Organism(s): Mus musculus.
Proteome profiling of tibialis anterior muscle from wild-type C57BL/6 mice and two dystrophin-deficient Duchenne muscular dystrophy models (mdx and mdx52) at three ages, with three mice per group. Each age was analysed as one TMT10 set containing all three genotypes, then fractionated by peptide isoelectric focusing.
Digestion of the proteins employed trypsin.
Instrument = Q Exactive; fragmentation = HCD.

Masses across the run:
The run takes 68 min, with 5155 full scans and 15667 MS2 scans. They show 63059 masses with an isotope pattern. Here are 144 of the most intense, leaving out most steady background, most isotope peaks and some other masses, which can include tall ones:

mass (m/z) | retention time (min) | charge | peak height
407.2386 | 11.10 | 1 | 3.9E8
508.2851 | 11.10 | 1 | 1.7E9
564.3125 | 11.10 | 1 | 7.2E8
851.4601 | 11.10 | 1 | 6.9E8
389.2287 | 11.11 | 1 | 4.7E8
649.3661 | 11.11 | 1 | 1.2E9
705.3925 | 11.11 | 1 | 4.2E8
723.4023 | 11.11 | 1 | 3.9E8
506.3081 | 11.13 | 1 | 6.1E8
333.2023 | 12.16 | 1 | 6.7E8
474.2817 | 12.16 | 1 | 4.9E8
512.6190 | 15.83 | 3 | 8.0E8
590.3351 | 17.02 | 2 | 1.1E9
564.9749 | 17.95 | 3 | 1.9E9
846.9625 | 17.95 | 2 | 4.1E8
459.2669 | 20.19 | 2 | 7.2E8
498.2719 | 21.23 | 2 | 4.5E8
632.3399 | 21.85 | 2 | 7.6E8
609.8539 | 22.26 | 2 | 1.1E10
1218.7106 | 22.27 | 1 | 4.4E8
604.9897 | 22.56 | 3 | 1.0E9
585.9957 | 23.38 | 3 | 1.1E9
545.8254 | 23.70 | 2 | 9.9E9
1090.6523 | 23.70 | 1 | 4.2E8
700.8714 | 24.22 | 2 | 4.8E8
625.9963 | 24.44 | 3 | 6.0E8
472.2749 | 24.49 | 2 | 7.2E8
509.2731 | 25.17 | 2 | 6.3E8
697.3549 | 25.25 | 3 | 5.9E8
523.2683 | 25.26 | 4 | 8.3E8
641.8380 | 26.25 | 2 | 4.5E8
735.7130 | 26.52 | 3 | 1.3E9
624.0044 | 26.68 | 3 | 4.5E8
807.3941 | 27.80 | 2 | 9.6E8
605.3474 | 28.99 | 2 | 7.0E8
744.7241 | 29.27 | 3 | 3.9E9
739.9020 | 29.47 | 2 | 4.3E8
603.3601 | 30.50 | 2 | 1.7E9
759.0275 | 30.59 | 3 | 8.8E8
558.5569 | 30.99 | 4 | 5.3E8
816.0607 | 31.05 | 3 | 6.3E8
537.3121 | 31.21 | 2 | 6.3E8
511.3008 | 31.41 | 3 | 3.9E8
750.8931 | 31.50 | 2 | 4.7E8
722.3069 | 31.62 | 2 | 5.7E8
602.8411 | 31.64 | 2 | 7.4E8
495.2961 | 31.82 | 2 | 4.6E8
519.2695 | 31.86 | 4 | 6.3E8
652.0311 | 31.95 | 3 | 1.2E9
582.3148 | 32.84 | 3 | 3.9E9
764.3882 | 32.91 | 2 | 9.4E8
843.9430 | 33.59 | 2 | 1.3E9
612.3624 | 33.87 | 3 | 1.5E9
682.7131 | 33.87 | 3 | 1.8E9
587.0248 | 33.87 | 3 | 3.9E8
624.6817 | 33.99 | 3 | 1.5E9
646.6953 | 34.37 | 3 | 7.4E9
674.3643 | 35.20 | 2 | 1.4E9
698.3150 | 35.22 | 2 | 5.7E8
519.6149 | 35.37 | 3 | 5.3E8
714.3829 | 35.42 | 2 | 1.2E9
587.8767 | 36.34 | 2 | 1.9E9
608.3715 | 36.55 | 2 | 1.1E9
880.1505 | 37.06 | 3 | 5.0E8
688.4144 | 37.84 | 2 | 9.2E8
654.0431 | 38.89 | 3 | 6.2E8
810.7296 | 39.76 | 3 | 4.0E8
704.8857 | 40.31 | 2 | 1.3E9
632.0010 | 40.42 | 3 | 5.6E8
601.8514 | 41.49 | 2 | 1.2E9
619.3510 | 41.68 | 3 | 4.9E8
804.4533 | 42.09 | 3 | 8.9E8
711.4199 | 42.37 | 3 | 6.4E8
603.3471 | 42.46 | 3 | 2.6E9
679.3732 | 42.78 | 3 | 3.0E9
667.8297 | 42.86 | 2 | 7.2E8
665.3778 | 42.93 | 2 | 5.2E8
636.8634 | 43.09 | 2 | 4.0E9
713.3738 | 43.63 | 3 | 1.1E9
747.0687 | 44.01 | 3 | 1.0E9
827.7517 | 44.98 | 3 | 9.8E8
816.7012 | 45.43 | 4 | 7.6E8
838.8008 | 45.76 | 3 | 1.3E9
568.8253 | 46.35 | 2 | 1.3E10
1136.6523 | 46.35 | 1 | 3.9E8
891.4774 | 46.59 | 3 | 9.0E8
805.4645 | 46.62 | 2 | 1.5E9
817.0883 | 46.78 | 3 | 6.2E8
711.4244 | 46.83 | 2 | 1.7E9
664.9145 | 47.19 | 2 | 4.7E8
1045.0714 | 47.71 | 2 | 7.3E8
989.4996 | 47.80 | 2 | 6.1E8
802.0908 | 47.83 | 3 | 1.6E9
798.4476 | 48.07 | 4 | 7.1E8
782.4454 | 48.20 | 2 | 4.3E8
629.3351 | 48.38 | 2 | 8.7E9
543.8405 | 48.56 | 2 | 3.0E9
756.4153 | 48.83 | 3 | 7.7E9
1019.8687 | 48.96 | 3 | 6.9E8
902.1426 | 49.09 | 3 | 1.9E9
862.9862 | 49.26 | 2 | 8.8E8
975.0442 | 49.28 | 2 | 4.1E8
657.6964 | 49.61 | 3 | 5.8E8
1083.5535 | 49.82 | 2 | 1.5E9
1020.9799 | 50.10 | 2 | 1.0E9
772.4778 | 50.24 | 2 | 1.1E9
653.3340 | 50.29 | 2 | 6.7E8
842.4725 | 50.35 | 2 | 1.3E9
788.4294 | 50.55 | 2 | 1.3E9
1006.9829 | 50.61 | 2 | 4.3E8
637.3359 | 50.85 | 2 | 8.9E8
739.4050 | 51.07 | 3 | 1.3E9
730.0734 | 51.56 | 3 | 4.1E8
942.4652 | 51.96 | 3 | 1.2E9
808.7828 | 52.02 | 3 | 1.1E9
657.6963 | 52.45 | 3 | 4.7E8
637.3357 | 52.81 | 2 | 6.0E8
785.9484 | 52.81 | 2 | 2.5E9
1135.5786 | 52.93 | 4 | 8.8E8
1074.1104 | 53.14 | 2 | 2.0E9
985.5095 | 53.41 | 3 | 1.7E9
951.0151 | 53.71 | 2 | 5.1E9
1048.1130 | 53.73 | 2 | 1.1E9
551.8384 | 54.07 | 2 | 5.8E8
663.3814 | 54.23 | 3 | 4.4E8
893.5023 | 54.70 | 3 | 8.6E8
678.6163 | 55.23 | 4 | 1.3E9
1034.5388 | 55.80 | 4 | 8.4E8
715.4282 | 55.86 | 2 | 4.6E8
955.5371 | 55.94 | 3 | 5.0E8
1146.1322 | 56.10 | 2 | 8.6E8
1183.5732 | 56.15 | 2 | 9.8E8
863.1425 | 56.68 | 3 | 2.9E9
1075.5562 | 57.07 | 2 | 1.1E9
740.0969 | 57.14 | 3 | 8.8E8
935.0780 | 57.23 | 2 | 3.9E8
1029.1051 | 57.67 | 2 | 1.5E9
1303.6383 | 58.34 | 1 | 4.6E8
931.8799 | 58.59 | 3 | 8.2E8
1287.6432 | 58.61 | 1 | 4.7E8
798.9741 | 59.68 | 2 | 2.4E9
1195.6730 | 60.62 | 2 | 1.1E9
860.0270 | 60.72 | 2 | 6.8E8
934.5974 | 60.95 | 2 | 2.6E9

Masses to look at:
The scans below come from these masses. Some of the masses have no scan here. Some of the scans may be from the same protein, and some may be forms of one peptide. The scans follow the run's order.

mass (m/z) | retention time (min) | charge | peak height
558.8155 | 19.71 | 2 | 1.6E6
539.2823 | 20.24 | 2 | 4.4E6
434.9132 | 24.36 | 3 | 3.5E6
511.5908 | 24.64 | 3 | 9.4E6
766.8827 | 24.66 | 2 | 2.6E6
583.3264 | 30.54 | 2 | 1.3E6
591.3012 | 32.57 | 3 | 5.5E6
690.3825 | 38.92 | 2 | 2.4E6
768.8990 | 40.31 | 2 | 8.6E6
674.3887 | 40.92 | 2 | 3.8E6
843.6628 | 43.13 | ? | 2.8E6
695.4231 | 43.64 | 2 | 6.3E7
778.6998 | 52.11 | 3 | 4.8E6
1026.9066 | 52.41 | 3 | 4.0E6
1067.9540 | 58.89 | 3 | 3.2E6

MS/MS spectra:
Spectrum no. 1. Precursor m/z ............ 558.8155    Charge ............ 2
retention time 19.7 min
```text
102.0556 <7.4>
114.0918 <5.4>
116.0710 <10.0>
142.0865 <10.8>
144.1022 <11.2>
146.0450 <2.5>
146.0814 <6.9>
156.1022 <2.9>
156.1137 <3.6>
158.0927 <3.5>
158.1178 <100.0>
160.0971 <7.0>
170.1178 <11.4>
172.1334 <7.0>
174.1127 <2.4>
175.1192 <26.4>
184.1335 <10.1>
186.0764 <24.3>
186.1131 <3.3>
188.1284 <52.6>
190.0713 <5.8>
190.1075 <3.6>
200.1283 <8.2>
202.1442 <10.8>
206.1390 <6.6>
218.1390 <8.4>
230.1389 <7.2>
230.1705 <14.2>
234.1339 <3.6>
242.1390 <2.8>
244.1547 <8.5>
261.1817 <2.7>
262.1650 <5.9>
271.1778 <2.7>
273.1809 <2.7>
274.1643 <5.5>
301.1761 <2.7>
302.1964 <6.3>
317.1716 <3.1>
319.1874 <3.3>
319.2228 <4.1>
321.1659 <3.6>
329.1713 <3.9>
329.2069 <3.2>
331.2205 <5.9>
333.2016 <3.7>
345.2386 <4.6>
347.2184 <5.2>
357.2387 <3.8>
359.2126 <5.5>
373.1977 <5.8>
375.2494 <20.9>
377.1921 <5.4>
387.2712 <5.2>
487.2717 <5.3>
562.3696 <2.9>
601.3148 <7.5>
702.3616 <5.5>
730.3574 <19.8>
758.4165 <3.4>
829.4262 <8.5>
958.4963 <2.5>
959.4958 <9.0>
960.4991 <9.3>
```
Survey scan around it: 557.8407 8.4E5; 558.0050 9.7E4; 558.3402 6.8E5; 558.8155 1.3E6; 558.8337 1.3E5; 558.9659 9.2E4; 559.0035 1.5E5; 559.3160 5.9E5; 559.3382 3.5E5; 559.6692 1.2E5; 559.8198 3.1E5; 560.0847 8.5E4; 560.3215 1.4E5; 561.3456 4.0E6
Peptide candidates:
1) (tmt)-EQNEVIR (98%)
Assignments:
imm E 102.0556
y1-NH3 158.0927
y1 175.1192
tag ion 230.1705
y2-NH3 271.1778
a1 331.2205
b1 359.2126
y3 387.2712
b2 487.2717
b3 601.3148
a4 702.3616
b4 730.3574
y6 758.4165
b5 829.4262

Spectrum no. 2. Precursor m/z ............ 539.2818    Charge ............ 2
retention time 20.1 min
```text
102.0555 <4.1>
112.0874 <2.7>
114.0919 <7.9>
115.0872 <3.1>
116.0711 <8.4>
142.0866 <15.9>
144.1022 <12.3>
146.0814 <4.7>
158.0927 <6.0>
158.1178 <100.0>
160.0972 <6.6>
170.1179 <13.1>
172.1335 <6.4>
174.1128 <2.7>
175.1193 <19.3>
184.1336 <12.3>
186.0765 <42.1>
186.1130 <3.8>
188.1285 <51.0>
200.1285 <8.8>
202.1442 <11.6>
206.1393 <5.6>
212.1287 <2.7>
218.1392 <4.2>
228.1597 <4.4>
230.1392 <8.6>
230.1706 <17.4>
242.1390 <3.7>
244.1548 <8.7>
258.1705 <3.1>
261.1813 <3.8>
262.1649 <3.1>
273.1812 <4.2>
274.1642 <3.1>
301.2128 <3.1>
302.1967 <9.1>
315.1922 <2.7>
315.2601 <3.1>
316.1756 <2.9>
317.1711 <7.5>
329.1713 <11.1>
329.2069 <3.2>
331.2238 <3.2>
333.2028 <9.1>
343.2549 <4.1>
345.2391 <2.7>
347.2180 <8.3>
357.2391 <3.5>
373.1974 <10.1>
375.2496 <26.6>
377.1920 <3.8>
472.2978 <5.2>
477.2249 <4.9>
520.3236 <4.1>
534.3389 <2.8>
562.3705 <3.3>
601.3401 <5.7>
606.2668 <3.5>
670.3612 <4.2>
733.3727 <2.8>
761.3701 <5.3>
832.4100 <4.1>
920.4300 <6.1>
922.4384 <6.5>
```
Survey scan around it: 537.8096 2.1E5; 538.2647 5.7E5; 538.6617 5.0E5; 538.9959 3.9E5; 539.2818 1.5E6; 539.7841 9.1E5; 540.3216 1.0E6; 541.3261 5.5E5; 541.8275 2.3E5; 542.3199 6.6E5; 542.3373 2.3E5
Peptide candidates:
1) (tmt)-IEEC(cam)AAR (90%)
Assignments:
imm E 102.0555
imm R-NH3 112.0874
y1-NH3 158.0927
y1 175.1193
tag ion 230.1706
a1 315.2601
b1 343.2549
b2 472.2978
y4 477.2249
b3 601.3401
y5 606.2668
a4 733.3727
b4 761.3701
b5 832.4100

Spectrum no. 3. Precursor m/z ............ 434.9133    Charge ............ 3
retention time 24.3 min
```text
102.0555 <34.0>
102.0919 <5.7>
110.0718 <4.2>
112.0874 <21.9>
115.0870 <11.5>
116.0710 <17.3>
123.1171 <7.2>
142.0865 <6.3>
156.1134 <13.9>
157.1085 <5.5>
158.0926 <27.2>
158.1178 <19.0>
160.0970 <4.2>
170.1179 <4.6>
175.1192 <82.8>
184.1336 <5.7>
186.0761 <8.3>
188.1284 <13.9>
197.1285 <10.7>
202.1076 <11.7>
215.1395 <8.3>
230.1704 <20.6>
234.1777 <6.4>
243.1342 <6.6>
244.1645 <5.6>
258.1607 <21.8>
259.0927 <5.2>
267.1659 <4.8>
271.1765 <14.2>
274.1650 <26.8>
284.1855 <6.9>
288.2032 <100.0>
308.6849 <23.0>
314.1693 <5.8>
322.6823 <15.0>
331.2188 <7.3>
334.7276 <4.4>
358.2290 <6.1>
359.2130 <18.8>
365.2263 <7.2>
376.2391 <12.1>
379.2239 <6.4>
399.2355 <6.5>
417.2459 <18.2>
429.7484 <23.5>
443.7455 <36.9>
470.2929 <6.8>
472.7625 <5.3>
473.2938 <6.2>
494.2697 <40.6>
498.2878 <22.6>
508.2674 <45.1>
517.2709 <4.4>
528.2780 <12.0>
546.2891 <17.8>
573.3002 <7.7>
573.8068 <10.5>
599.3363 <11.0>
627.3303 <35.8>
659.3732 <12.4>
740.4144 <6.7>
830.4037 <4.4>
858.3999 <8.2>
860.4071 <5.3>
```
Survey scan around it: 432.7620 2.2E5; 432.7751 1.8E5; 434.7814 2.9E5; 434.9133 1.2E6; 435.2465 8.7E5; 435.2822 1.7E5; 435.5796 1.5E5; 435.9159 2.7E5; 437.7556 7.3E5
Peptide candidates:
1) (tmt)-ERELEEIR (50%)
2) (tmt)-ERELEELR (50%)
Assignments, taking the likeliest candidate:
imm E 102.0555
imm R-NH3 112.0874
y1-H2O 157.1085
y1-NH3 158.0926
y1 175.1192
internal EL-CO 215.1395
tag ion 230.1704
internal EL 243.1342
b2^2 258.1607
internal EE 259.0927
y2-NH3 271.1765
y2 288.2032
b3-NH3^2 314.1693
b3^2 322.6823
a1 331.2188
b1 359.2130
b4^2 379.2239
y3-H2O 399.2355
y3 417.2459
b5^2 443.7455
y7^2 472.7625
b2-NH3 498.2878
b6^2 508.2674
y4-H2O 528.2780
y4 546.2891
b3-NH3 627.3303
y5 659.3732
b4-NH3 740.4144

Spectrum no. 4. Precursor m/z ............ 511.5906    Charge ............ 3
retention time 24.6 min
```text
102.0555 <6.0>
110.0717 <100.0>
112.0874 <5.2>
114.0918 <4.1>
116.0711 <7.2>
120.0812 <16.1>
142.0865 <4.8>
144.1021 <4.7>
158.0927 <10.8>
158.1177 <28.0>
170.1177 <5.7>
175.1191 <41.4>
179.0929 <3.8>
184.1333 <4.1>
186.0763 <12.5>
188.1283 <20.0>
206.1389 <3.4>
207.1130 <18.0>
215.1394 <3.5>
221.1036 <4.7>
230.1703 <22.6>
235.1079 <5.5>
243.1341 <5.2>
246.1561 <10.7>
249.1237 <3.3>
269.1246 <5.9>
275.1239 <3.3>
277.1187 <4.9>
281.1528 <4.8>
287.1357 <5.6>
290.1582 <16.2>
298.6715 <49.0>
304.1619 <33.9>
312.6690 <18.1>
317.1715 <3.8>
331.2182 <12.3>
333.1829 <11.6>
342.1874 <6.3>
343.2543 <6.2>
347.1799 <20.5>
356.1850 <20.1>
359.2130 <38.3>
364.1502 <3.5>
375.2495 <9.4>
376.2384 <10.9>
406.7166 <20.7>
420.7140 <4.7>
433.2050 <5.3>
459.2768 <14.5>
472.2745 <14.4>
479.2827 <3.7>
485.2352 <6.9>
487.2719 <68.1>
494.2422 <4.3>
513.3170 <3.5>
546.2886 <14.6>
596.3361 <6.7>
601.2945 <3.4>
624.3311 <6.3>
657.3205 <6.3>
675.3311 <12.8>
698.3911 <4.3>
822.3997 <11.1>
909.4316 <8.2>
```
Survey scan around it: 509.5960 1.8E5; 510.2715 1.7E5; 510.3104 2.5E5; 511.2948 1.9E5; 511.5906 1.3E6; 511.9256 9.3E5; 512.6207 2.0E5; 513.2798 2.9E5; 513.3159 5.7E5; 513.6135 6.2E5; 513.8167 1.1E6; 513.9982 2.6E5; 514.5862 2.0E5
Peptide candidates:
1) (tmt)-EQHSFELEER (99%)
Assignments:
imm E 102.0555
imm H 110.0717
imm R-NH3 112.0874
imm F 120.0812
y1-NH3 158.0927
y1 175.1191
internal SF-CO 207.1130
internal EL-CO 215.1394
tag ion 230.1703
internal SF 235.1079
internal EL 243.1341
internal FE-CO 249.1237
internal FE 277.1187
y2-NH3 287.1357
y2 304.1619
b3^2 312.6690
a1 331.2182
b4-H2O^2 347.1799
b4^2 356.1850
b1 359.2130
internal SFE 364.1502
b5-H2O^2 420.7140
y3 433.2050
a2 459.2768
b6-H2O^2 485.2352
b2 487.2719
b6^2 494.2422
y4 546.2886
a3 596.3361
b3 624.3311
y5-H2O 657.3205
y5 675.3311
y6 822.3997
y7 909.4316

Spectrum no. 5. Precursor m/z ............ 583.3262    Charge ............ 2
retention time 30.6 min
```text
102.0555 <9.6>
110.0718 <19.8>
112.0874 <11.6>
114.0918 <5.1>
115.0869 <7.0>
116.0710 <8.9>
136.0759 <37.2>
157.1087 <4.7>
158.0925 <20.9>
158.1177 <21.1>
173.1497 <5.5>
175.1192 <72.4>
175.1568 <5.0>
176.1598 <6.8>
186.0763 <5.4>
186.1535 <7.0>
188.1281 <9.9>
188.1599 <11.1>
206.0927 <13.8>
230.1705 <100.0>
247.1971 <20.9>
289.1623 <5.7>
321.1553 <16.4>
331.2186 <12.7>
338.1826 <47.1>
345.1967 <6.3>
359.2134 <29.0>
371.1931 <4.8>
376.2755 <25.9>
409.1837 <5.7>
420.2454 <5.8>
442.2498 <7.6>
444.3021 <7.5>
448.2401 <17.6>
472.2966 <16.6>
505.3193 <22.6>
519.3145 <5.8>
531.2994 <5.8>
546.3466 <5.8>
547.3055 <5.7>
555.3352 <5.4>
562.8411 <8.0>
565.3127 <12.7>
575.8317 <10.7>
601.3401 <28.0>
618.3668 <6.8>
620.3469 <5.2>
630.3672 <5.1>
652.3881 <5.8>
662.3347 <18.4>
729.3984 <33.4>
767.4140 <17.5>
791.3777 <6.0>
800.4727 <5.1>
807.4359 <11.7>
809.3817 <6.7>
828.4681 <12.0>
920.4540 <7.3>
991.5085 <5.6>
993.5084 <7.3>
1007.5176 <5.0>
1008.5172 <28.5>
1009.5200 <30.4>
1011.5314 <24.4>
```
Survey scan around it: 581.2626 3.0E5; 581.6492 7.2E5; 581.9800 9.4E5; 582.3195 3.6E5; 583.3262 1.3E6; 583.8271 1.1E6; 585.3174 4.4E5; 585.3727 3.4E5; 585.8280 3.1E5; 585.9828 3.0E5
Peptide candidates:
1) (tmt)-EIEQVYR (99%)
Assignments:
imm E 102.0555
imm R-NH3 112.0874
imm Y 136.0759
y1-H2O 157.1087
y1-NH3 158.0925
y1 175.1192
tag ion 230.1705
y2-NH3 321.1553
a1 331.2186
y2 338.1826
b1 359.2134
internal IEQ 371.1931
a2 444.3021
b2 472.2966
y4 565.3127
b3 601.3401
b4 729.3984
a5 800.4727
y6 807.4359
b5 828.4681

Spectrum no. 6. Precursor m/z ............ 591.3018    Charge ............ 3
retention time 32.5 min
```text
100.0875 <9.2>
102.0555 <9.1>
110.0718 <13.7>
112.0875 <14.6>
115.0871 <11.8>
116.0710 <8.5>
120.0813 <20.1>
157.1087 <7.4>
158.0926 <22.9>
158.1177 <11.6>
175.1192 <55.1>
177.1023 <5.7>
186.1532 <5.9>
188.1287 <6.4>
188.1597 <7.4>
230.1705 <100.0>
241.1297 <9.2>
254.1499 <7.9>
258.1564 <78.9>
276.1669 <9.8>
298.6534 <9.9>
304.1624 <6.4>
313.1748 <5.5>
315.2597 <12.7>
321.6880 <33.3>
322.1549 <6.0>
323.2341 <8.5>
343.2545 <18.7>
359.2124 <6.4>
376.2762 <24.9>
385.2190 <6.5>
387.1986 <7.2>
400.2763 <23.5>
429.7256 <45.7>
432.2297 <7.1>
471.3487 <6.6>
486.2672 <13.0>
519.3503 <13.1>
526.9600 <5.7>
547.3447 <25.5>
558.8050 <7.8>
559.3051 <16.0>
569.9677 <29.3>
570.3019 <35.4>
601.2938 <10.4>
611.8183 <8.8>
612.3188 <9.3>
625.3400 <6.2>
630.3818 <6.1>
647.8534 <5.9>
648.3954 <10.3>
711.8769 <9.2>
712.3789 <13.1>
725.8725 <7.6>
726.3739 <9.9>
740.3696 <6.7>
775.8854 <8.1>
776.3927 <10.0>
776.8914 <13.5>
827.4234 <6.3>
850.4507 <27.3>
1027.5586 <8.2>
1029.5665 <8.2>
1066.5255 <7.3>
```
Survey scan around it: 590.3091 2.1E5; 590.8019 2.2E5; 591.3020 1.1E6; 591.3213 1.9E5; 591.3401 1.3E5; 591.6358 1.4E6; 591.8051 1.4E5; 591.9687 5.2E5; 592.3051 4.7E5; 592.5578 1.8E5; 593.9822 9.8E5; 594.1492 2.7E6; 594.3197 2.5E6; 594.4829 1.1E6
Peptide candidates:
1) (tmt)-LGFTSDTDRVEM(ox)R (99%)
Assignments:
imm E 102.0555
imm R-NH3 112.0875
imm F 120.0813
y1-H2O 157.1087
y1-NH3 158.0926
y1 175.1192
tag ion 230.1705
y2-CH4SO 258.1564
a1 315.2597
y2 322.1549
b1 343.2545
internal RVE 385.2190
y3-CH4SO 387.1986
b2 400.2763
y4-CH4SO 486.2672
a3 519.3503
b3 547.3447
prec-CH4SO^3 569.9677
prec-CH4SO^3+i 570.3019
b9^2 611.8183
b9^2+i 612.3188
b4-H2O 630.3818
b4 648.3954
b11^2 725.8725
b11^2+i 726.3739
b6 850.4507
b8 1066.5255

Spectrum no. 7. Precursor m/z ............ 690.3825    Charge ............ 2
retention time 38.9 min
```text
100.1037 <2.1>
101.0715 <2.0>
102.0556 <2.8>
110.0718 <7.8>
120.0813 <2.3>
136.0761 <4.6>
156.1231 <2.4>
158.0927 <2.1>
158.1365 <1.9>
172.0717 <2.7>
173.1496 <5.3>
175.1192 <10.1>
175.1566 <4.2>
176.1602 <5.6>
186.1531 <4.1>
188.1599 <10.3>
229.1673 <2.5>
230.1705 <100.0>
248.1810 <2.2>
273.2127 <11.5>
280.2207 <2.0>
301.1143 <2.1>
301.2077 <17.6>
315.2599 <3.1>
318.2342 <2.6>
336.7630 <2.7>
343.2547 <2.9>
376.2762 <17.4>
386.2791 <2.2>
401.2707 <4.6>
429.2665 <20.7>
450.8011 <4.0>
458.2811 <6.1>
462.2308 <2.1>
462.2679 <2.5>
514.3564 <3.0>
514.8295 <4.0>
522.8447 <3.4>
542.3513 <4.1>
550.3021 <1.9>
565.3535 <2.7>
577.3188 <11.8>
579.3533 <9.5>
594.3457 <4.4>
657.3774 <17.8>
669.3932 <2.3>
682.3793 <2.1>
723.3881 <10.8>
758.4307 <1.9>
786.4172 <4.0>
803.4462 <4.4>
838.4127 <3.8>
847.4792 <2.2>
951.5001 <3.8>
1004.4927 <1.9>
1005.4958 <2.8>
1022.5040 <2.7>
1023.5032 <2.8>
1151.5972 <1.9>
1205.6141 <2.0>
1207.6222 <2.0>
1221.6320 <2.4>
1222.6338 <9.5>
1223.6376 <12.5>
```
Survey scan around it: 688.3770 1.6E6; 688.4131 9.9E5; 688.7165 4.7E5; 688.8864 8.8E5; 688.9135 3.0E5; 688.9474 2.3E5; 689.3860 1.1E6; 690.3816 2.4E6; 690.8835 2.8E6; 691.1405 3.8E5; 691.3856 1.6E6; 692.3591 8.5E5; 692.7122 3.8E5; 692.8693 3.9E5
Peptide candidates:
1) (tmt)-AQLDEW(diox)K(tmt) (90%)
Assignments:
imm Q 101.0715
imm E 102.0556
tag ion 230.1705
a1 273.2127
b1 301.2077
y1 376.2762
a2 401.2707
b2 429.2665
a3 514.3564
b3 542.3513
y2-NH3 577.3188
y2 594.3457
b4 657.3774
y3 723.3881
a5 758.4307
b5 786.4172
y4 838.4127
y5 951.5001
b6 1004.4927

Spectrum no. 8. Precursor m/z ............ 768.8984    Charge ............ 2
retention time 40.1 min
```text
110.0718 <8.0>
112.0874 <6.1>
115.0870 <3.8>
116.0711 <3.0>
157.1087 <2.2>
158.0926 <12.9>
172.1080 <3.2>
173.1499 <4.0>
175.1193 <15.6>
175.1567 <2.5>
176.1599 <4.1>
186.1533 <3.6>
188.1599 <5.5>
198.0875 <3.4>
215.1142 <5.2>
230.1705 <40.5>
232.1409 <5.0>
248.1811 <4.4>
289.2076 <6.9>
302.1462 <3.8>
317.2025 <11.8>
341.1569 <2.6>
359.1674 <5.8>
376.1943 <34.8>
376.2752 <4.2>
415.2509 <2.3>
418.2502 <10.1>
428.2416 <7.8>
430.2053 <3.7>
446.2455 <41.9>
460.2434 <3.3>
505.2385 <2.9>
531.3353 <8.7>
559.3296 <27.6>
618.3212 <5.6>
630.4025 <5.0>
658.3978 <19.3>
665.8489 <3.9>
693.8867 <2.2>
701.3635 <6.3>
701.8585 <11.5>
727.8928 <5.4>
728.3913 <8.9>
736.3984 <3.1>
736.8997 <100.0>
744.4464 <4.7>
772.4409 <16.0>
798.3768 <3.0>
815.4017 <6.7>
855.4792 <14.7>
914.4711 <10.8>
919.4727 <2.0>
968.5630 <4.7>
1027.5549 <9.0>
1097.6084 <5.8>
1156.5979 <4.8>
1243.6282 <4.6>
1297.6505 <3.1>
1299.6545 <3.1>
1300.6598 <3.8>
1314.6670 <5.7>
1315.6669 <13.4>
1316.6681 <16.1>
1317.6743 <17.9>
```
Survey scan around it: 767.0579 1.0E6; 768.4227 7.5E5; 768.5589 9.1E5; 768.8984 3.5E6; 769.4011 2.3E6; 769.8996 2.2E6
Peptide candidates:
1) (tmt)-SEIVNM(ox)LEGSGR (99%)
Assignments:
imm R-NH3 112.0874
y1-H2O 157.1087
y1-NH3 158.0926
y1 175.1193
y2-NH3 215.1142
tag ion 230.1705
y2 232.1409
a1 289.2076
y3-NH3 302.1462
b1 317.2025
y4-NH3 359.1674
y4 376.1943
a2 418.2502
b2 446.2455
y5 505.2385
a3 531.3353
b3 559.3296
y6 618.3212
a4 630.4025
b4 658.3978
y7-CH4SO 701.3635
prec-CH4SO^2 736.8997
a5 744.4464
b5 772.4409
y8-CH4SO 815.4017
b6-CH4SO 855.4792
y9-CH4SO 914.4711
b6 919.4727
b7-CH4SO 968.5630
y10-CH4SO 1027.5549
b8-CH4SO 1097.6084
y11-CH4SO 1156.5979

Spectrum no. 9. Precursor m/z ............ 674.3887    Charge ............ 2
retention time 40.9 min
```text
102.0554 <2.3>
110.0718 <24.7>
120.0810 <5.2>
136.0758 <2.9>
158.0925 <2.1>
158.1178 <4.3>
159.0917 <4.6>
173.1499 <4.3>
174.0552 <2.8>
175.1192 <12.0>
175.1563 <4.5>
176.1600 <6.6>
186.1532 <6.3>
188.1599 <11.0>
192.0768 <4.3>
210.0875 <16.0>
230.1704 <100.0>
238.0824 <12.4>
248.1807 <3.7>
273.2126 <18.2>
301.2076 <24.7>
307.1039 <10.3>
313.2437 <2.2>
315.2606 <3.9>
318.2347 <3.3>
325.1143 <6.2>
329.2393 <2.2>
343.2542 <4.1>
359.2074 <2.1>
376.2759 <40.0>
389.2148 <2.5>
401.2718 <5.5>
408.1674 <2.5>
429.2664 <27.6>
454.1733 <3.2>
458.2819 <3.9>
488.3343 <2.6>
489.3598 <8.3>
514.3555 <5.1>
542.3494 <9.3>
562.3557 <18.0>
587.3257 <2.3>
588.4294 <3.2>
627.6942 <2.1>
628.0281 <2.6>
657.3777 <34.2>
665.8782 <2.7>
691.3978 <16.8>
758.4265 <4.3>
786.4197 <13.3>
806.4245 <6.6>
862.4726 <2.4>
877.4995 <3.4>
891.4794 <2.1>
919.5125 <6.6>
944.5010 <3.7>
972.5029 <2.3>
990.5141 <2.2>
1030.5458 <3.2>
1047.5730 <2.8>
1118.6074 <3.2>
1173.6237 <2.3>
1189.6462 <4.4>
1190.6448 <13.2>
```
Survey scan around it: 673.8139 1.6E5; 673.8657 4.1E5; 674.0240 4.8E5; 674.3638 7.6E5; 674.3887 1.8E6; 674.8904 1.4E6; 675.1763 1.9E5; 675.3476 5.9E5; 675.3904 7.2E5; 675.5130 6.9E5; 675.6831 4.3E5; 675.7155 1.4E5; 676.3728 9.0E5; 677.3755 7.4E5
Relative to scan 7, this peptide measures about 31.99 Da lighter. Recurring here: that scan's b1, b2, b3, b4, b5 and y1. Shifted by that mass: scan 7's b6 to 972.5029, y2 to 562.3557, y3 to 691.3978, y4 to 806.4245, y5 to 919.5125.
Peptide candidates:
1) (tmt)-AQLDEWK(tmt) (99%)
Assignments:
imm E 102.0554
imm W 159.0917
tag ion 230.1704
a1 273.2126
b1 301.2076
y1 376.2759
a2 401.2718
b2 429.2664
a3 514.3555
b3 542.3494
y2 562.3557
b4 657.3777
prec-NH3^2 665.8782
y3 691.3978
a5 758.4265
b5 786.4197
y4 806.4245
y5 919.5125
a6 944.5010
b6 972.5029
y6-NH3 1030.5458
y6 1047.5730

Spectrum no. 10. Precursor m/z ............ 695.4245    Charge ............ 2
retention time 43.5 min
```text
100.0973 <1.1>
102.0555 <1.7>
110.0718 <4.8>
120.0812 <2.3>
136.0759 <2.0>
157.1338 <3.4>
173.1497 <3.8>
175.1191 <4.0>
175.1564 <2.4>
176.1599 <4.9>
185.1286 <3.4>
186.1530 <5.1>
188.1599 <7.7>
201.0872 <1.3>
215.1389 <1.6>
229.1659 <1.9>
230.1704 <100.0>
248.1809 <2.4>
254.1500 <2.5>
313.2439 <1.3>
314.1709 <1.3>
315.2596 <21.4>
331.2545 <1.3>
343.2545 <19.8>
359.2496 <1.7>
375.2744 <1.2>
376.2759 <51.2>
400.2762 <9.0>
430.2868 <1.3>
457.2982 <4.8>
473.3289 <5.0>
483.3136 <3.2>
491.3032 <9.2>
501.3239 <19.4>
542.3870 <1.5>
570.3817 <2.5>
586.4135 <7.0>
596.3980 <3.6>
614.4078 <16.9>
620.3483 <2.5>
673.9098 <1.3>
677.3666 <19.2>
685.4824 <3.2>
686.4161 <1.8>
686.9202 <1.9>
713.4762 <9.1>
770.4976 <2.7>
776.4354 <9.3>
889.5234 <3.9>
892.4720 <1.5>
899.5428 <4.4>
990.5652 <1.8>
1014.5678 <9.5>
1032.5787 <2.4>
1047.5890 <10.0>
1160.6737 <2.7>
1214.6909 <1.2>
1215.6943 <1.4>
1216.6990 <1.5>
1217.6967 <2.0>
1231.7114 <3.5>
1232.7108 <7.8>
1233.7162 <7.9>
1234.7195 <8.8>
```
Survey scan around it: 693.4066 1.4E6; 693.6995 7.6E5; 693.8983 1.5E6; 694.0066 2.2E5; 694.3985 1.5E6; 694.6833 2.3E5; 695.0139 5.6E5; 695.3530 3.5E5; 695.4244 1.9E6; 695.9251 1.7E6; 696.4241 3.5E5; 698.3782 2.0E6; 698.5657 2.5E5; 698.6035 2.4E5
Peptide candidates:
1) (tmt)-IGTLVGEDK(tmt) (99%)
Assignments:
imm E 102.0555
internal TL 215.1389
tag ion 230.1704
a1 315.2596
b1 343.2545
y1-NH3 359.2496
y1 376.2759
b2 400.2762
a3 473.3289
b3-H2O 483.3136
y2 491.3032
b3 501.3239
a4 586.4135
b4-H2O 596.3980
b4 614.4078
y3 620.3483
y4 677.3666
a5 685.4824
prec-H2O^2 686.4161
prec-H2O^2+i 686.9202
b5 713.4762
b6 770.4976
y5 776.4354
y6 889.5234
b7 899.5428
y7 990.5652
b8 1014.5678
y8 1047.5890

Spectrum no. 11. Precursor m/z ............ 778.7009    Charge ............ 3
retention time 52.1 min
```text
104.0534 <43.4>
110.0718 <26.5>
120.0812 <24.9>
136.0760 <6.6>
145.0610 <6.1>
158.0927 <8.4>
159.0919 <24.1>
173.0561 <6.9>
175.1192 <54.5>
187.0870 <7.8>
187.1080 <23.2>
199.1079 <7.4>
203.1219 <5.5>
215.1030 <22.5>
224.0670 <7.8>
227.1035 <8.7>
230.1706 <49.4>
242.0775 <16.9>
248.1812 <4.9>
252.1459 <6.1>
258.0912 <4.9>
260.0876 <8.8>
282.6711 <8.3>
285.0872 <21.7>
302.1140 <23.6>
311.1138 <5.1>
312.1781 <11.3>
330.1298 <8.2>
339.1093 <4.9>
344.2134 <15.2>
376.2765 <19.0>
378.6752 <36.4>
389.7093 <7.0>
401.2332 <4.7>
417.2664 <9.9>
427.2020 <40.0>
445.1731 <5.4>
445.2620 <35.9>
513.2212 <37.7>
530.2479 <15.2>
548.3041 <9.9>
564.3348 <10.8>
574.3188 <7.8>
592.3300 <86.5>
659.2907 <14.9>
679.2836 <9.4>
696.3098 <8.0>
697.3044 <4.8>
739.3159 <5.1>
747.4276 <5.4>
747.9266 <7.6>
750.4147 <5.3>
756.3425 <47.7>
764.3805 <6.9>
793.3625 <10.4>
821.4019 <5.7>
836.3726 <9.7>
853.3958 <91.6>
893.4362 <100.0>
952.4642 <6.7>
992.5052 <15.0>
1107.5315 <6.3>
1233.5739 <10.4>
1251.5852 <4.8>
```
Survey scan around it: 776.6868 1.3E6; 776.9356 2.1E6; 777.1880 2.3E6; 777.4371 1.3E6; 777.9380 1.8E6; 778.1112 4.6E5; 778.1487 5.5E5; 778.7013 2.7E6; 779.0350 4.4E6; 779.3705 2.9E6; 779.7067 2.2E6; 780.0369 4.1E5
Peptide candidates:
1) (tmt)-NTFWDVDGSMVPPEW(diox)HR (90%)
Assignments:
imm M 104.0534
imm H 110.0718
imm F 120.0812
internal GS 145.0610
y1-NH3 158.0927
imm W 159.0919
internal DG 173.0561
y1 175.1192
internal DV-CO 187.1080
internal PE-CO 199.1079
internal DV 215.1030
internal PE 227.1035
tag ion 230.1706
internal DGS-H2O 242.0775
internal DGS 260.0876
internal WD 302.1140
y2 312.1781
internal DVD 330.1298
b1 344.2134
y5^2 378.6752
a2 417.2664
y6^2 427.2020
internal PEW(diox) 445.1731
b2 445.2620
y3-NH3 513.2212
y3 530.2479
a3 564.3348
b3-H2O 574.3188
b3 592.3300
y4 659.2907
internal PPEW(diox)H 679.2836
y5-NH3 739.3159
y5 756.3425
y6-NH3 836.3726
y6 853.3958
b5 893.4362
y7 952.4642
b6 992.5052
b7 1107.5315
b9-H2O 1233.5739
b9 1251.5852

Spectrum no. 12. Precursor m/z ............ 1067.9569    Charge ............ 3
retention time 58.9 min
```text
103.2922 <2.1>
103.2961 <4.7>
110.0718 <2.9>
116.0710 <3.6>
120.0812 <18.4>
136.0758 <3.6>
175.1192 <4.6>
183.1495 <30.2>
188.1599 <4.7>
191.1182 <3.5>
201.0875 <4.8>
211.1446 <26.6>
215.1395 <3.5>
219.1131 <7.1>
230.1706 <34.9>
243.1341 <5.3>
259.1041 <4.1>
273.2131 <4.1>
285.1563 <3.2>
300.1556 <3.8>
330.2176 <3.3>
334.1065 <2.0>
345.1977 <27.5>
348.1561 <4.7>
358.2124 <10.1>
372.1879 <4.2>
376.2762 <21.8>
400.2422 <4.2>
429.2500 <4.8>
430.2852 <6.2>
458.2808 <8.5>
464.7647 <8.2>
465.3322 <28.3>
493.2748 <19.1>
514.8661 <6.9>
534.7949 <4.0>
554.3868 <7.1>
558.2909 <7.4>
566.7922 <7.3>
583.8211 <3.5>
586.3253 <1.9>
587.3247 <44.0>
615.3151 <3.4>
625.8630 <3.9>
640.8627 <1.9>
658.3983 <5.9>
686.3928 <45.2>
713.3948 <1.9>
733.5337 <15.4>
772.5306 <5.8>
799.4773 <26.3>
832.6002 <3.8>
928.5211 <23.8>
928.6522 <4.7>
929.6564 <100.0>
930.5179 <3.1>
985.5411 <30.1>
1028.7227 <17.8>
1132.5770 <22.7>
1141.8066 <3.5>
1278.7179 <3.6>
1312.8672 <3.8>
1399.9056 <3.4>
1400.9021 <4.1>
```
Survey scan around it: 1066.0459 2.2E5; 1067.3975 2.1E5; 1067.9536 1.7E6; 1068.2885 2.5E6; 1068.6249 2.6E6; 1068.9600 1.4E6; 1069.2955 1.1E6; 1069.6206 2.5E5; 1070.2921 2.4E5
Peptide candidates:
1) (tmt)-DIEVLEGM(ox)PLFAELSGNLVPVK(tmt)K(tmt) (99%)
Assignments:
imm F 120.0812
internal PL-CO 183.1495
internal FA-CO 191.1182
internal AE 201.0875
internal PL 211.1446
internal IE-CO 215.1395
internal FA 219.1131
tag ion 230.1706
internal IE 243.1341
internal SGN 259.1041
internal GNL 285.1563
internal LEG 300.1556
internal EGM(ox) 334.1065
b1 345.1977
internal FAE 348.1561
internal PLF 358.2124
internal LSGN 372.1879
y1 376.2762
internal PLFA 429.2500
a2 430.2852
b2 458.2808
y4^2 465.3322
y5^2 514.8661
internal PVK(tmt) 554.3868
internal PLFAE 558.2909
b3 587.3247
a4 658.3983
b4 686.3928
y2 733.5337
b5 799.4773
y3 832.6002
b6 928.5211
y4 929.6564
b7 985.5411
y5 1028.7227
b8 1132.5770
y6 1141.8066
b10-CH4SO 1278.7179
y8 1312.8672
y9 1399.9056
y9+i 1400.9021

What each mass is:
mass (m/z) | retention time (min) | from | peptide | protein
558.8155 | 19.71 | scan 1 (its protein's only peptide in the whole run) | (tmt)-EQNEVIR | Rufy1 (rests on one peptide)
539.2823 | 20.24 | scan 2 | (tmt)-IEEC(cam)AAR | Mmut
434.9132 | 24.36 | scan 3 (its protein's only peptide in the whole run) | (tmt)-ERELEEIR (I or L uncertain) | Sart1 (or a close relative) (rests on one peptide)
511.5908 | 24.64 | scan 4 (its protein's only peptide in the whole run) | (tmt)-EQHSFELEER | Atl3 (rests on one peptide)
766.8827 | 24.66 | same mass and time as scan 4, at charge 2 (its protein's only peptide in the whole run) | (tmt)-EQHSFELEER | Atl3 (rests on one peptide)
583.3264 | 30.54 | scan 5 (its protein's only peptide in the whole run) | (tmt)-EIEQVYR | Pphln1 (rests on one peptide)
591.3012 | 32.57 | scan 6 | (tmt)-LGFTSDTDRVEM(ox)R | Ank1
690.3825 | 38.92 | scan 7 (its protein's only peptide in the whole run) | (tmt)-AQLDEW(diox)K(tmt) | Rbm25 (rests on one peptide)
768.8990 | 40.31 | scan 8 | (tmt)-SEIVNM(ox)LEGSGR | Ank1
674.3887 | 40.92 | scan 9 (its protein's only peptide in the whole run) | (tmt)-AQLDEWK(tmt) | Rbm25 (rests on one peptide)
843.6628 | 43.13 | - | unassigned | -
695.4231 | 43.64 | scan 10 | (tmt)-IGTLVGEDK(tmt) | Ndufa12
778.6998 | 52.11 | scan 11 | (tmt)-NTFWDVDGSMVPPEW(diox)HR | Ndufa12
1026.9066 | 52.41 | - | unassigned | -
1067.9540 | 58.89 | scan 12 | (tmt)-DIEVLEGM(ox)PLFAELSGNLVPVK(tmt)K(tmt) | Ank1

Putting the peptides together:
- Scans 6, 8 and 12: 3 peptides of Ankyrin-1 (Ank1, Q02357). These scans cover residues 1280-1302, 1390-1402 and 1473-1484 of its 1862 residues.
- Scans 10 and 11: 2 peptides of NADH dehydrogenase [ubiquinone] 1 alpha subcomplex subunit 12 (Ndufa12, Q7TMF3). These scans cover residues 35-43 and 72-88 of its 145 residues.